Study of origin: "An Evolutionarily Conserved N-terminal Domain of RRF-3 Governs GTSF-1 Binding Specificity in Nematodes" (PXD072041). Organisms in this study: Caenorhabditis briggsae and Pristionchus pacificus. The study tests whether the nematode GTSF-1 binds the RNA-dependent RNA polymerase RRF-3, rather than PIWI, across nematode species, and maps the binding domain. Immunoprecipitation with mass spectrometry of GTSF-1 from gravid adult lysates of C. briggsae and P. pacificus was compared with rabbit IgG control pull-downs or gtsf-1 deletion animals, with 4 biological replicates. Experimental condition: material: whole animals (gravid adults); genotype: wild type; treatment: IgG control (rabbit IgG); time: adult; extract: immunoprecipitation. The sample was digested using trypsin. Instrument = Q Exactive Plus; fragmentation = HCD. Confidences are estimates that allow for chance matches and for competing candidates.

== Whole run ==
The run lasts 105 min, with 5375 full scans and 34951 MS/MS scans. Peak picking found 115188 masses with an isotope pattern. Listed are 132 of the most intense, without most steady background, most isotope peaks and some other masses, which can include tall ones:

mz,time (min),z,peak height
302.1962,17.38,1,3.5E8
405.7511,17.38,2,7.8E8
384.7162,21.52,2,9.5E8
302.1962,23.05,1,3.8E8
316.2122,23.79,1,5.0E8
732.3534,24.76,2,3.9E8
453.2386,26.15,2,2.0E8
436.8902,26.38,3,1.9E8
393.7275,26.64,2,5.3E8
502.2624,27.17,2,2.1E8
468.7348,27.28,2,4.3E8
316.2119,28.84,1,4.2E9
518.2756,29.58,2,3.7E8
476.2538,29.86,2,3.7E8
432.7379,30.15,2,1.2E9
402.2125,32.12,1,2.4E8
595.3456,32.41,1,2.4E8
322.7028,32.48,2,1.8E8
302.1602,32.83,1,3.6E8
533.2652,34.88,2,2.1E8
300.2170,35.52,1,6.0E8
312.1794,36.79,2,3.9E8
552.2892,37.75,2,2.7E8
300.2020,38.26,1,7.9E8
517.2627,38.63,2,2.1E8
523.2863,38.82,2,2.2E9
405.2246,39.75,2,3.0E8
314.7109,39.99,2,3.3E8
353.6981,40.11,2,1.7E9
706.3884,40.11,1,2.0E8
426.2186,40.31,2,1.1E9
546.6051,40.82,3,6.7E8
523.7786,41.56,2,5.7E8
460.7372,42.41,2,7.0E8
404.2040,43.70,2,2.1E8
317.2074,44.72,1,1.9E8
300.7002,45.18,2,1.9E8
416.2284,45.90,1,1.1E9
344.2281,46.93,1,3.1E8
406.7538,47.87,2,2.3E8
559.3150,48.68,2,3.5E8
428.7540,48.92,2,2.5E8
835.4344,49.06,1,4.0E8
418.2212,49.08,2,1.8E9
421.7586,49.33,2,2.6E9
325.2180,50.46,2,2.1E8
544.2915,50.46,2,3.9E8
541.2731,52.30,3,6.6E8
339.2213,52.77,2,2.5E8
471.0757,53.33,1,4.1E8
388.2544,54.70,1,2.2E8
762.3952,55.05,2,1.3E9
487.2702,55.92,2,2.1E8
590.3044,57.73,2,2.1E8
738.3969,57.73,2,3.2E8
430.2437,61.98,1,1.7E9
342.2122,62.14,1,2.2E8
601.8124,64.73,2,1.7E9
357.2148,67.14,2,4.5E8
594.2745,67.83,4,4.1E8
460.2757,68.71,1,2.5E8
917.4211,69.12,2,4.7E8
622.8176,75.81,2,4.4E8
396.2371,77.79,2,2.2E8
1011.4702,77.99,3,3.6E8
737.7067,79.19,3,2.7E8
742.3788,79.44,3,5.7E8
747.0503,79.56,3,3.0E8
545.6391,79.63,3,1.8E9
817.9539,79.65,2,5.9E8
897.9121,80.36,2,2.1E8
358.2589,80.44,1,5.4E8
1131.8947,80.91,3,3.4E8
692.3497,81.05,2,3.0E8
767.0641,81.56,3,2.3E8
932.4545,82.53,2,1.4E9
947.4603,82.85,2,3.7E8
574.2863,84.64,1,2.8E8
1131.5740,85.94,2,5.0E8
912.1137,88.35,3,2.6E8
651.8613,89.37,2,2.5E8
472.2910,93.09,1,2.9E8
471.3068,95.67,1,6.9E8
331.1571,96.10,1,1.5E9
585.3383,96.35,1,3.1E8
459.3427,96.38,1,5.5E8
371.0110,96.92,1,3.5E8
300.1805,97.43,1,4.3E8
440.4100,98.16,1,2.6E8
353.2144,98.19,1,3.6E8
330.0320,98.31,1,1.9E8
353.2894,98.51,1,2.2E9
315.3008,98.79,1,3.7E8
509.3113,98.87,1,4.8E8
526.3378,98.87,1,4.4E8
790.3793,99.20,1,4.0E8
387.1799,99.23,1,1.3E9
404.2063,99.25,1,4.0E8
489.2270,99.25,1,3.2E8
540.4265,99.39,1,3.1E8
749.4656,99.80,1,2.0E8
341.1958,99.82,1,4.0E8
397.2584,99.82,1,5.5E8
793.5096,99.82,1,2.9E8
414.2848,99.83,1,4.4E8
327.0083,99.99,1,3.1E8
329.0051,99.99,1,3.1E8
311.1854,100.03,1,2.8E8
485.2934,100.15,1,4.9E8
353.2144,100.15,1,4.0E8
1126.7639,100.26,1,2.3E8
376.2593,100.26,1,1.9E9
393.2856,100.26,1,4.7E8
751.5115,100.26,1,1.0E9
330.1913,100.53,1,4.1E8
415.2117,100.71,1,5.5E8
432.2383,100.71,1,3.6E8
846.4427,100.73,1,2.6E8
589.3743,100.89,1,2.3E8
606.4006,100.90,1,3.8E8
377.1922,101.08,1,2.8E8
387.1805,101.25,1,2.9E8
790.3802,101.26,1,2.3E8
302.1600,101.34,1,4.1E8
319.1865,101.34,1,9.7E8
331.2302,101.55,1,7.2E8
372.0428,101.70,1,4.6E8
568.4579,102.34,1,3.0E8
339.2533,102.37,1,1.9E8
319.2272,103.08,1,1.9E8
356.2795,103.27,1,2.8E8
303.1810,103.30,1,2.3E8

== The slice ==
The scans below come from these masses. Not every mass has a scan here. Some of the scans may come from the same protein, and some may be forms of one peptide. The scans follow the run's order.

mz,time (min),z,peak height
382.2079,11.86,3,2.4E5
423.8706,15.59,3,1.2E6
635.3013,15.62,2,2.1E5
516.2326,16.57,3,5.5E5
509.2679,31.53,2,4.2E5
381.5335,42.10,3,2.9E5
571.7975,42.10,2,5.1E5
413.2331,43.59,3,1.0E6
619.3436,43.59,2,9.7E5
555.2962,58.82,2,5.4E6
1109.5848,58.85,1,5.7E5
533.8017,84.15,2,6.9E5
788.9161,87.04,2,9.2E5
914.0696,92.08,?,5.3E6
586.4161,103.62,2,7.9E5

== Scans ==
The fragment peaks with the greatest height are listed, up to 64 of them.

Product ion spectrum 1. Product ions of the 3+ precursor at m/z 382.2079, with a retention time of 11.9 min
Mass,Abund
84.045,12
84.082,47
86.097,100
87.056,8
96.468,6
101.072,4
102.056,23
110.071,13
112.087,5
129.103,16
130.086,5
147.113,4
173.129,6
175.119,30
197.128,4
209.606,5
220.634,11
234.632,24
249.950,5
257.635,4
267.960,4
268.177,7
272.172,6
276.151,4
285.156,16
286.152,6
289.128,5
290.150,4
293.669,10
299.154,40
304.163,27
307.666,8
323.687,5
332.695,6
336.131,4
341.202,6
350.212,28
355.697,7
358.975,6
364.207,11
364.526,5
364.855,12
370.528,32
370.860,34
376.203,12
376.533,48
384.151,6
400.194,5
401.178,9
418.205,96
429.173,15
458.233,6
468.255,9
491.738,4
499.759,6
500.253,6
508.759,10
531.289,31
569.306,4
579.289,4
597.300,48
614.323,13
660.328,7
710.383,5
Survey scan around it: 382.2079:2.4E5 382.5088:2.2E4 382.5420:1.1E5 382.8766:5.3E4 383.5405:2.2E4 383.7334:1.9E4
Best candidate: KRAEELNER
Chance of being right: 99%
Peaks accounted for: 175.119 -> y1 +R, 304.163 -> y2 +E, 418.205 -> y3 +N, 209.606 -> y3++, 531.289 -> y4 +L, 660.328 -> y5 +E, 508.759 -> y8++ +RAE, 614.323 -> b5, 307.666 -> b5++, 364.207 -> b6++ +L, 286.152 -> y2-H2O, 400.194 -> y3-H2O, 401.178 -> y3-NH3, 257.635 -> y4-NH3++, 499.759 -> y8-H2O++, 268.177 -> b2-NH3, 468.255 -> b4-NH3, 234.632 -> b4-NH3++, 597.300 -> b5-NH3, 299.154 -> b5-NH3++, 710.383 -> b6-NH3, 355.697 -> b6-NH3++, 376.203 -> precursor-H2O+++, 376.533 -> precursor-NH3+++, 84.045 -> E-H2O immonium, 84.082 -> K-NH3 immonium, 86.097 -> L/I immonium, 87.056 -> N immonium, 102.056 -> E immonium, 112.087 -> R-NH3 immonium

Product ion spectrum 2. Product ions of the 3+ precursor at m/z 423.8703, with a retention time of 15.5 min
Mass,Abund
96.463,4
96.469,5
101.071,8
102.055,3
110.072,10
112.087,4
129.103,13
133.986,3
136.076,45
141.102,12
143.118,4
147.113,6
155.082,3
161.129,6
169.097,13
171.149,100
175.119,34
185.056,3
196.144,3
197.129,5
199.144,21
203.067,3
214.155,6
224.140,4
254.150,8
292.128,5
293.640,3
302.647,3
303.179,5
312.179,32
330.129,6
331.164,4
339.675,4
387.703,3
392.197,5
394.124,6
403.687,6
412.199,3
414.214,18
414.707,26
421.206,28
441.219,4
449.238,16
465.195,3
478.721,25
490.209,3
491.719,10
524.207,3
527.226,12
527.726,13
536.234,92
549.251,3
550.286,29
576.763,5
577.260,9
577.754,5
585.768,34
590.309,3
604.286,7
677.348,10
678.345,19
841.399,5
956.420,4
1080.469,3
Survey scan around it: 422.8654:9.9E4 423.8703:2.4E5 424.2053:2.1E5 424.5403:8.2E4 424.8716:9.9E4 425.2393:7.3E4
Best candidate: VVDDYQTHHR
Chance of being right: 99%
Peaks accounted for: 175.119 -> y1 +R, 312.179 -> y2 +H, 449.238 -> y3 +H, 550.286 -> y4 +T, 678.345 -> y5 +Q, 339.675 -> y5++, 421.206 -> y6++ +Y, 478.721 -> y7++ +D, 536.234 -> y8++ +D, 585.768 -> y9++ +V, 199.144 -> b2 +VV, 331.164 -> y5-NH3++, 412.199 -> y6-H2O++, 527.226 -> y8-H2O++, 527.726 -> y8-NH3++, 576.763 -> y9-H2O++, 577.260 -> y9-NH3++, 171.149 -> a2, 292.128 -> int YQ, 330.129 -> int VDD, 394.124 -> int DDY, 101.071 -> Q immonium, 110.072 -> H immonium, 112.087 -> R-NH3 immonium, 136.076 -> Y immonium

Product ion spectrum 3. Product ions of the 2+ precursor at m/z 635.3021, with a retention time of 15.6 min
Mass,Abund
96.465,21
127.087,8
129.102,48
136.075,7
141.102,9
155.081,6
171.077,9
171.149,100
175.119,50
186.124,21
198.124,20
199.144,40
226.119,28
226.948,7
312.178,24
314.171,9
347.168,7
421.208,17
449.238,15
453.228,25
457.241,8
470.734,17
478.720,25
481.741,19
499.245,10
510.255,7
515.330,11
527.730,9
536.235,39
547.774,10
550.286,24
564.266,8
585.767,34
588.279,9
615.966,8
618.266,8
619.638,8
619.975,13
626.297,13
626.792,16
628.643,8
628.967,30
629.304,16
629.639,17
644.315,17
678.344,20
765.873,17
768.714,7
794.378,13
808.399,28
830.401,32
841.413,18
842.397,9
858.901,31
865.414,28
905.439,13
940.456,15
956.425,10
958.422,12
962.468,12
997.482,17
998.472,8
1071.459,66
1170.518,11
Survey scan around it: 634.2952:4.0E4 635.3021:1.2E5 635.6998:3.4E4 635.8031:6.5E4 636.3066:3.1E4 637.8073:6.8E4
The same neutral mass as scan 2, at another charge and at about the same time. Recurring here: that scan's y2, y3, y4, y5, y6++, y7++, y8++ and y9++.
Best candidate: VVDDYQTHHR
Chance of being right: 99%
Peaks accounted for: 175.119 -> y1 +R, 312.178 -> y2 +H, 449.238 -> y3 +H, 550.286 -> y4 +T, 678.344 -> y5 +Q, 841.413 -> y6 +Y, 421.208 -> y6++, 956.425 -> y7 +D, 478.720 -> y7++, 1071.459 -> y8 +D, 536.235 -> y8++, 1170.518 -> y9 +V, 585.767 -> y9++, 199.144 -> b2 +VV, 314.171 -> b3 +D, 958.422 -> b8, 171.149 -> a2, 626.297 -> precursor-H2O++, 626.792 -> precursor-NH3++, 136.075 -> Y immonium

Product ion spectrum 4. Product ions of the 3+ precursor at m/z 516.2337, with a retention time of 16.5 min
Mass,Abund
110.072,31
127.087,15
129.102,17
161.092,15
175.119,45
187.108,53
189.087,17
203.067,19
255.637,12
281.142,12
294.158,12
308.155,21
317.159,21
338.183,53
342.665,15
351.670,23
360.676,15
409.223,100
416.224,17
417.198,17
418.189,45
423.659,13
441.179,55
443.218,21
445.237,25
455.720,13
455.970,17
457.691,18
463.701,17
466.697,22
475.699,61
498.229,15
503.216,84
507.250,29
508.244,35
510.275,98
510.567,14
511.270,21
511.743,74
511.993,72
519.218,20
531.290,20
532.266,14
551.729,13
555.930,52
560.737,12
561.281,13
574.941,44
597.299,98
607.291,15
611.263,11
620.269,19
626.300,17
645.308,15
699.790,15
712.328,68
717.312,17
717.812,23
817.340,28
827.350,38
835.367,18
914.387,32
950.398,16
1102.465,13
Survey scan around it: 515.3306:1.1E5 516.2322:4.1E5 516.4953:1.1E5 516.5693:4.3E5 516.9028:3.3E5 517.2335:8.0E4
Best candidate: LGHHSTSDDSTAYR
Chance of being right: 99%
Peaks accounted for: 175.119 -> y1 +R, 338.183 -> y2 +Y, 409.223 -> y3 +A, 510.275 -> y4 +T, 255.637 -> y4++, 597.299 -> y5 +S, 712.328 -> y6 +D, 827.350 -> y7 +D, 914.387 -> y8 +S, 457.691 -> y8++, 1102.465 -> y10 +ST, 551.729 -> y10++, 620.269 -> y11++ +H, 717.312 -> y13++ +GH, 445.237 -> b4, 532.266 -> b5 +S, 317.159 -> b6++ +T, 360.676 -> b7++ +S, 835.367 -> b8 +D, 418.189 -> b8++, 950.398 -> b9 +D, 475.699 -> b9++, 519.218 -> b10++ +S, 611.263 -> y11-H2O++, 308.155 -> b6-H2O++, 351.670 -> b7-H2O++, 466.697 -> b9-H2O++, 560.737 -> b11-H2O++, 510.567 -> precursor-NH3+++, 161.092 -> int ST-CO, 189.087 -> int ST, 203.067 -> int SD, 110.072 -> H immonium, 717.812 -> y13++ M+1

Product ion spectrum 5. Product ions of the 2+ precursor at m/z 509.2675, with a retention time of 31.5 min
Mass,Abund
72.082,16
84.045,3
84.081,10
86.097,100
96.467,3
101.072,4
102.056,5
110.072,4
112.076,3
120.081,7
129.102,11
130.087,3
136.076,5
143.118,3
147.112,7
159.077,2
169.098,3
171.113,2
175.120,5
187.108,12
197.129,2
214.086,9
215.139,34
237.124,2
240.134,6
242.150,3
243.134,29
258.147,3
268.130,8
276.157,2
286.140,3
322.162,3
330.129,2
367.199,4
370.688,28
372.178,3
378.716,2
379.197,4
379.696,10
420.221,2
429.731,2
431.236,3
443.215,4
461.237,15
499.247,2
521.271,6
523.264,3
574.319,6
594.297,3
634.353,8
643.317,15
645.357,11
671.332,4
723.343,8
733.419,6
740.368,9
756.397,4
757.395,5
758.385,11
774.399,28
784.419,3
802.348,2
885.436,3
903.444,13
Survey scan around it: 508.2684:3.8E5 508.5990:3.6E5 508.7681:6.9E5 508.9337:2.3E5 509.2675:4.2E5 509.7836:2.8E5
Best candidate: IEEAIGQEK isolated at M+1
Chance of being right: 99%
Peaks accounted for: 147.112 -> y1 +K, 276.157 -> y2 +E, 461.237 -> y4 +GQ, 574.319 -> y5 +I, 645.357 -> y6 +A, 774.399 -> y7 +E, 903.444 -> y8 +E, 243.134 -> b2 +IE, 372.178 -> b3 +E, 443.215 -> b4 +A, 129.102 -> y1-H2O, 130.087 -> y1-NH3, 258.147 -> y2-H2O, 756.397 -> y7-H2O, 885.436 -> y8-H2O, 215.139 -> a2, 143.118 -> int IG-CO, 171.113 -> int IG, 242.150 -> int AIG, 330.129 -> int EEA, 84.045 -> E-H2O immonium, 84.081 -> K-NH3 immonium, 86.097 -> L/I immonium, 101.072 -> Q immonium, 102.056 -> E immonium, 757.395 -> y7-H2O M+1

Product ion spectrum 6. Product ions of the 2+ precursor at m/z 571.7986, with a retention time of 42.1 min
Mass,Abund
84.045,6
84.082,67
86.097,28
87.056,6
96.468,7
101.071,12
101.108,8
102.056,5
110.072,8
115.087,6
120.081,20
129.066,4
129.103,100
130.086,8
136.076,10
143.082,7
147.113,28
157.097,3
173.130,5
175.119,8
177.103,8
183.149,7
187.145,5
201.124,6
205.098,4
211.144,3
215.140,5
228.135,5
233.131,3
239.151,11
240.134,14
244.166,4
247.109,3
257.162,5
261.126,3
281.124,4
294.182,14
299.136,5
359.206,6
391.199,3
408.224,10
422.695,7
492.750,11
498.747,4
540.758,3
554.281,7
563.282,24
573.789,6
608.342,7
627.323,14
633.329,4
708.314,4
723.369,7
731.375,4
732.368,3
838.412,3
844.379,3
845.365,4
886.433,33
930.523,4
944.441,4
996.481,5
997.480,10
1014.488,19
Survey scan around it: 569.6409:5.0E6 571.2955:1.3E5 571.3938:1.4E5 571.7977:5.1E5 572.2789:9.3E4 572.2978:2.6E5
Best candidate: KQYDSINFK
Chance of being right: 99%
Peaks accounted for: 147.113 -> y1 +K, 294.182 -> y2 +F, 408.224 -> y3 +N, 608.342 -> y5 +SI, 723.369 -> y6 +D, 886.433 -> y7 +Y, 1014.488 -> y8 +Q, 257.162 -> b2 +KQ, 996.481 -> b8, 498.747 -> b8++, 129.103 -> y1-H2O, 130.086 -> y1-NH3, 391.199 -> y3-NH3, 239.151 -> b2-H2O, 240.134 -> b2-NH3, 101.108 -> a1, 563.282 -> precursor-NH3++, 173.130 -> int SI-CO, 201.124 -> int SI, 228.135 -> int IN, 84.045 -> Q-NH3 immonium, 84.082 -> K-NH3 immonium, 86.097 -> L/I immonium, 87.056 -> N immonium, 101.071 -> Q immonium, 120.081 -> F immonium, 136.076 -> Y immonium

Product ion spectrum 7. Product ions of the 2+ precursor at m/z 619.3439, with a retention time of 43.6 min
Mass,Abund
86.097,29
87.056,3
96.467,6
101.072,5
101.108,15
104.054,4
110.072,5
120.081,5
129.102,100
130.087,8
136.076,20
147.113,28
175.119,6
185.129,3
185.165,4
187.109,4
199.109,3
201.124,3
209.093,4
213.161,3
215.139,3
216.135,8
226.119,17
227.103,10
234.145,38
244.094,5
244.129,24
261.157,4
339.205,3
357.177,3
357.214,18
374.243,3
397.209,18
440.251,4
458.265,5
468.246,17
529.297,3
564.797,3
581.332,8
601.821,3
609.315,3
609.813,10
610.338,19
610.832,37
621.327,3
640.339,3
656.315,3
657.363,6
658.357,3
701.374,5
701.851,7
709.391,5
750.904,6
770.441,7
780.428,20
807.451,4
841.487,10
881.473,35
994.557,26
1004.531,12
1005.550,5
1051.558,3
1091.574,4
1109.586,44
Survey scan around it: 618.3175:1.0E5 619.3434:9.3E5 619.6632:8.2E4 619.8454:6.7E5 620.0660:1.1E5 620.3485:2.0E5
Best candidate: KDITAQIAYSK
Chance of being right: 99%
Peaks accounted for: 147.113 -> y1 +K, 234.145 -> y2 +S, 397.209 -> y3 +Y, 468.246 -> y4 +A, 581.332 -> y5 +I, 709.391 -> y6 +Q, 780.428 -> y7 +A, 881.473 -> y8 +T, 994.557 -> y9 +I, 1109.586 -> y10 +D, 244.129 -> b2 +KD, 357.214 -> b3 +I, 458.265 -> b4 +T, 529.297 -> b5 +A, 657.363 -> b6 +Q, 770.441 -> b7 +I, 841.487 -> b8 +A, 1091.574 -> b10 +YS, 129.102 -> y1-H2O, 130.087 -> y1-NH3, 226.119 -> b2-H2O, 227.103 -> b2-NH3, 339.205 -> b3-H2O, 440.251 -> b4-H2O, 101.108 -> a1, 216.135 -> a2, 610.338 -> precursor-H2O++, 610.832 -> precursor-NH3++, 185.129 -> int IA, 215.139 -> int IT, 86.097 -> L/I immonium, 101.072 -> Q immonium, 136.076 -> Y immonium

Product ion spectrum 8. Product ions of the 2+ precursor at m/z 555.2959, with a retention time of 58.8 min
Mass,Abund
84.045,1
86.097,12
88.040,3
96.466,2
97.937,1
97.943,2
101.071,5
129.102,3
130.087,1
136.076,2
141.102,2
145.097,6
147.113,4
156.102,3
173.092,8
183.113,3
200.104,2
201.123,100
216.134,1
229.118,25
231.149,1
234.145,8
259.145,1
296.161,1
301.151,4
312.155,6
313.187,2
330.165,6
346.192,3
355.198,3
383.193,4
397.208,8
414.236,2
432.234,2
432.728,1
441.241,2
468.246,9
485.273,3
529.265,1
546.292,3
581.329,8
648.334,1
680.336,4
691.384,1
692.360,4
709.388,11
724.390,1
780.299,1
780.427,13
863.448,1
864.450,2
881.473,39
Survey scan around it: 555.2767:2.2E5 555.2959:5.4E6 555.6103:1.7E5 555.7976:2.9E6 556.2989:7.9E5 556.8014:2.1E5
Against scan 7, the neutral mass is about 128.10 Da lighter. Recurring here: that scan's y1, y2, y3, y4, y5, y6, y7 and y8. Moved by the same mass: scan 7's b3 to 229.118 (b2 here), b4 to 330.165 (b3 here), b6 to 529.265 (b5 here).
Best candidate: DITAQIAYSK
Chance of being right: 99%
Peaks accounted for: 147.113 -> y1 +K, 234.145 -> y2 +S, 397.208 -> y3 +Y, 468.246 -> y4 +A, 581.329 -> y5 +I, 709.388 -> y6 +Q, 355.198 -> y6++, 780.427 -> y7 +A, 881.473 -> y8 +T, 441.241 -> y8++, 229.118 -> b2 +DI, 330.165 -> b3 +T, 529.265 -> b5 +AQ, 129.102 -> y1-H2O, 130.087 -> y1-NH3, 216.134 -> y2-H2O, 691.384 -> y6-H2O, 692.360 -> y6-NH3, 346.192 -> y6-H2O++, 864.450 -> y8-NH3, 432.234 -> y8-H2O++, 432.728 -> y8-NH3++, 312.155 -> b3-H2O, 383.193 -> b4-H2O, 88.040 -> a1, 201.123 -> a2, 546.292 -> precursor-H2O++, 145.097 -> int TA-CO, 173.092 -> int TA, 200.104 -> int AQ, 301.151 -> int TAQ, 313.187 -> int AQI, 414.236 -> int ITAQ, 84.045 -> Q-NH3 immonium, 86.097 -> L/I immonium, 101.071 -> Q immonium, 136.076 -> Y immonium

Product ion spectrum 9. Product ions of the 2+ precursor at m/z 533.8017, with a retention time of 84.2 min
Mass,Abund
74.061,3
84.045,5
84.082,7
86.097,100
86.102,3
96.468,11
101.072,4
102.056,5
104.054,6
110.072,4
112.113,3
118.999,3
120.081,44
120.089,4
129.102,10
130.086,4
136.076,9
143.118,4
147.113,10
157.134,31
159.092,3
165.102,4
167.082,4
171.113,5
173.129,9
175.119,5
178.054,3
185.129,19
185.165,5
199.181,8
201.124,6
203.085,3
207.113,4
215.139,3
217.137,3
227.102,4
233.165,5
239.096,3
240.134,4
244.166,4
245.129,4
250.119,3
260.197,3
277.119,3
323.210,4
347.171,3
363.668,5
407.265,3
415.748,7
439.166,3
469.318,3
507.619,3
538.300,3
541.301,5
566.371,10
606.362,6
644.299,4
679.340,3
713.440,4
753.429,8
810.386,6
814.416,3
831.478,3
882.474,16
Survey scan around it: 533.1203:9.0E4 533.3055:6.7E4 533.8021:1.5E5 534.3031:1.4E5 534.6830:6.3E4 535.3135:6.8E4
Best candidate: ALEFAQFIK
Chance of being right: 85%
Peaks accounted for: 147.113 -> y1 +K, 260.197 -> y2 +I, 407.265 -> y3 +F, 606.362 -> y5 +AQ, 753.429 -> y6 +F, 882.474 -> y7 +E, 185.129 -> b2 +AL, 129.102 -> y1-H2O, 130.086 -> y1-NH3, 157.134 -> a2, 277.119 -> int EF, 347.171 -> int FAQ, 84.045 -> E-H2O immonium, 84.082 -> K-NH3 immonium, 86.097 -> L/I immonium, 101.072 -> Q immonium, 102.056 -> E immonium, 120.081 -> F immonium

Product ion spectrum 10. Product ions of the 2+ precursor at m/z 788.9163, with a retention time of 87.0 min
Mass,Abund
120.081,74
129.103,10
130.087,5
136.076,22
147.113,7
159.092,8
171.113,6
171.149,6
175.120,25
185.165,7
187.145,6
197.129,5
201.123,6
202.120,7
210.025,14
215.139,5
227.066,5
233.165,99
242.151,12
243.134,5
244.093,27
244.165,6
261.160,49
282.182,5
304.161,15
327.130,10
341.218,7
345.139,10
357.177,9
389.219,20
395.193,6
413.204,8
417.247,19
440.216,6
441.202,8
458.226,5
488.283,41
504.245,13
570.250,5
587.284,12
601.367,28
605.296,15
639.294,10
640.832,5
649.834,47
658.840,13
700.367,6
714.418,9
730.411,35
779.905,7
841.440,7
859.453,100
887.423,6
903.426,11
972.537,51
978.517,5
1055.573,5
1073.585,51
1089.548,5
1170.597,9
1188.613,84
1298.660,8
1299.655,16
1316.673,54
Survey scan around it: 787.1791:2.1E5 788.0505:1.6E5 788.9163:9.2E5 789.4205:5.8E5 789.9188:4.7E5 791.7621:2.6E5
Best candidate: FLQDTIEEIALER
Chance of being right: 99%
Peaks accounted for: 175.120 -> y1 +R, 304.161 -> y2 +E, 417.247 -> y3 +L, 488.283 -> y4 +A, 601.367 -> y5 +I, 730.411 -> y6 +E, 859.453 -> y7 +E, 972.537 -> y8 +I, 1073.585 -> y9 +T, 1188.613 -> y10 +D, 1316.673 -> y11 +Q, 658.840 -> y11++, 261.160 -> b2 +FL, 389.219 -> b3 +Q, 504.245 -> b4 +D, 605.296 -> b5 +T, 1089.548 -> b9, 841.440 -> y7-H2O, 1055.573 -> y9-H2O, 1170.597 -> y10-H2O, 1298.660 -> y11-H2O, 1299.655 -> y11-NH3, 649.834 -> y11-H2O++, 587.284 -> b5-H2O, 700.367 -> b6-H2O, 233.165 -> a2, 779.905 -> precursor-H2O++, 187.145 -> int TI-CO, 197.129 -> int TI-H2O, 215.139 -> int TI, 242.151 -> int LQ, 243.134 -> int IE, 244.093 -> int QD, 327.130 -> int QDT-H2O, 345.139 -> int QDT, 357.177 -> int LQD, 458.226 -> int LQDT, 120.081 -> F immonium

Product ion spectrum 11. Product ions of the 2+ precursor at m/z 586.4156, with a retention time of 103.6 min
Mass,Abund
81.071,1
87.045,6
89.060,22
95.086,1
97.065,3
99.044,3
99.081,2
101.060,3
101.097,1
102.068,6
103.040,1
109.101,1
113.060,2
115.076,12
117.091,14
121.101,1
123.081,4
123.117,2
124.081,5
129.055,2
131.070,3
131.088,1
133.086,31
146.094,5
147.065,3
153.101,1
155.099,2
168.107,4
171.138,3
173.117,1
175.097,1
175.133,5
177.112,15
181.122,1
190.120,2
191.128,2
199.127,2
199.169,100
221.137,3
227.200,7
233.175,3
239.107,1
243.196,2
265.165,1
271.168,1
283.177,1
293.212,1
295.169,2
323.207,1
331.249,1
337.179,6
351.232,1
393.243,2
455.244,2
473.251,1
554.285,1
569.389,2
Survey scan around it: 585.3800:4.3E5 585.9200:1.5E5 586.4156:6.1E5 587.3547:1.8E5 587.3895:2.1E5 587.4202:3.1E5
Best candidate: no confident match

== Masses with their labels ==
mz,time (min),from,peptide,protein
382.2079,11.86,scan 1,KRAEELNER,GOLD domain-containing protein (A0A2A6BV38)
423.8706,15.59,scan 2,VVDDYQTHHR,GOLD domain-containing protein (A0A2A6BV38)
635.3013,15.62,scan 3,VVDDYQTHHR,GOLD domain-containing protein (A0A2A6BV38)
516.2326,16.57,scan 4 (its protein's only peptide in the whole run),LGHHSTSDDSTAYR,bckd-1a (rests on one peptide)
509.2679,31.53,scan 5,IEEAIGQEK isolated at M+1,Letm-1 (A0A2A6CAP9)
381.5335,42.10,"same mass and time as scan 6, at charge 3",KQYDSINFK,GOLD domain-containing protein (A0A2A6BV38)
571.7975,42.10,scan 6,KQYDSINFK,GOLD domain-containing protein (A0A2A6BV38)
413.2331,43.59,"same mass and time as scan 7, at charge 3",KDITAQIAYSK,Large ribosomal subunit protein uL18 (A0A454XMG8)
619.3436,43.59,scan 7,KDITAQIAYSK,Large ribosomal subunit protein uL18 (A0A454XMG8)
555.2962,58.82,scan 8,DITAQIAYSK,Large ribosomal subunit protein uL18 (A0A454XMG8)
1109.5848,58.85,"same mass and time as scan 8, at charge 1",DITAQIAYSK,Large ribosomal subunit protein uL18 (A0A454XMG8)
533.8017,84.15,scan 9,ALEFAQFIK,Letm-1 (A0A2A6CAP9)
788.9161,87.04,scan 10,FLQDTIEEIALER,Letm-1 (A0A2A6CAP9)
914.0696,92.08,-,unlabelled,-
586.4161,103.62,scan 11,unlabelled,-

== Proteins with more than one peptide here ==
- Scans 1, 2, 3 and 6: 3 peptides of GOLD domain-containing protein (WBGene00281714, A0A2A6BV38, Pristionchus pacificus). These scans cover residues 76-84, 152-161 and 169-177 of its 266 residues.
- Scans 5, 9 and 10: 3 peptides of Letm-1 (WBGene00277431, A0A2A6CAP9, Pristionchus pacificus). These scans cover residues 209-221, 233-241 and 423-431 of its 779 residues.
- Scans 7 and 8: 2 peptides of Large ribosomal subunit protein uL18 (WBGene00112017, A0A454XMG8, Pristionchus pacificus). These scans cover residues 58-68 of its 296 residues.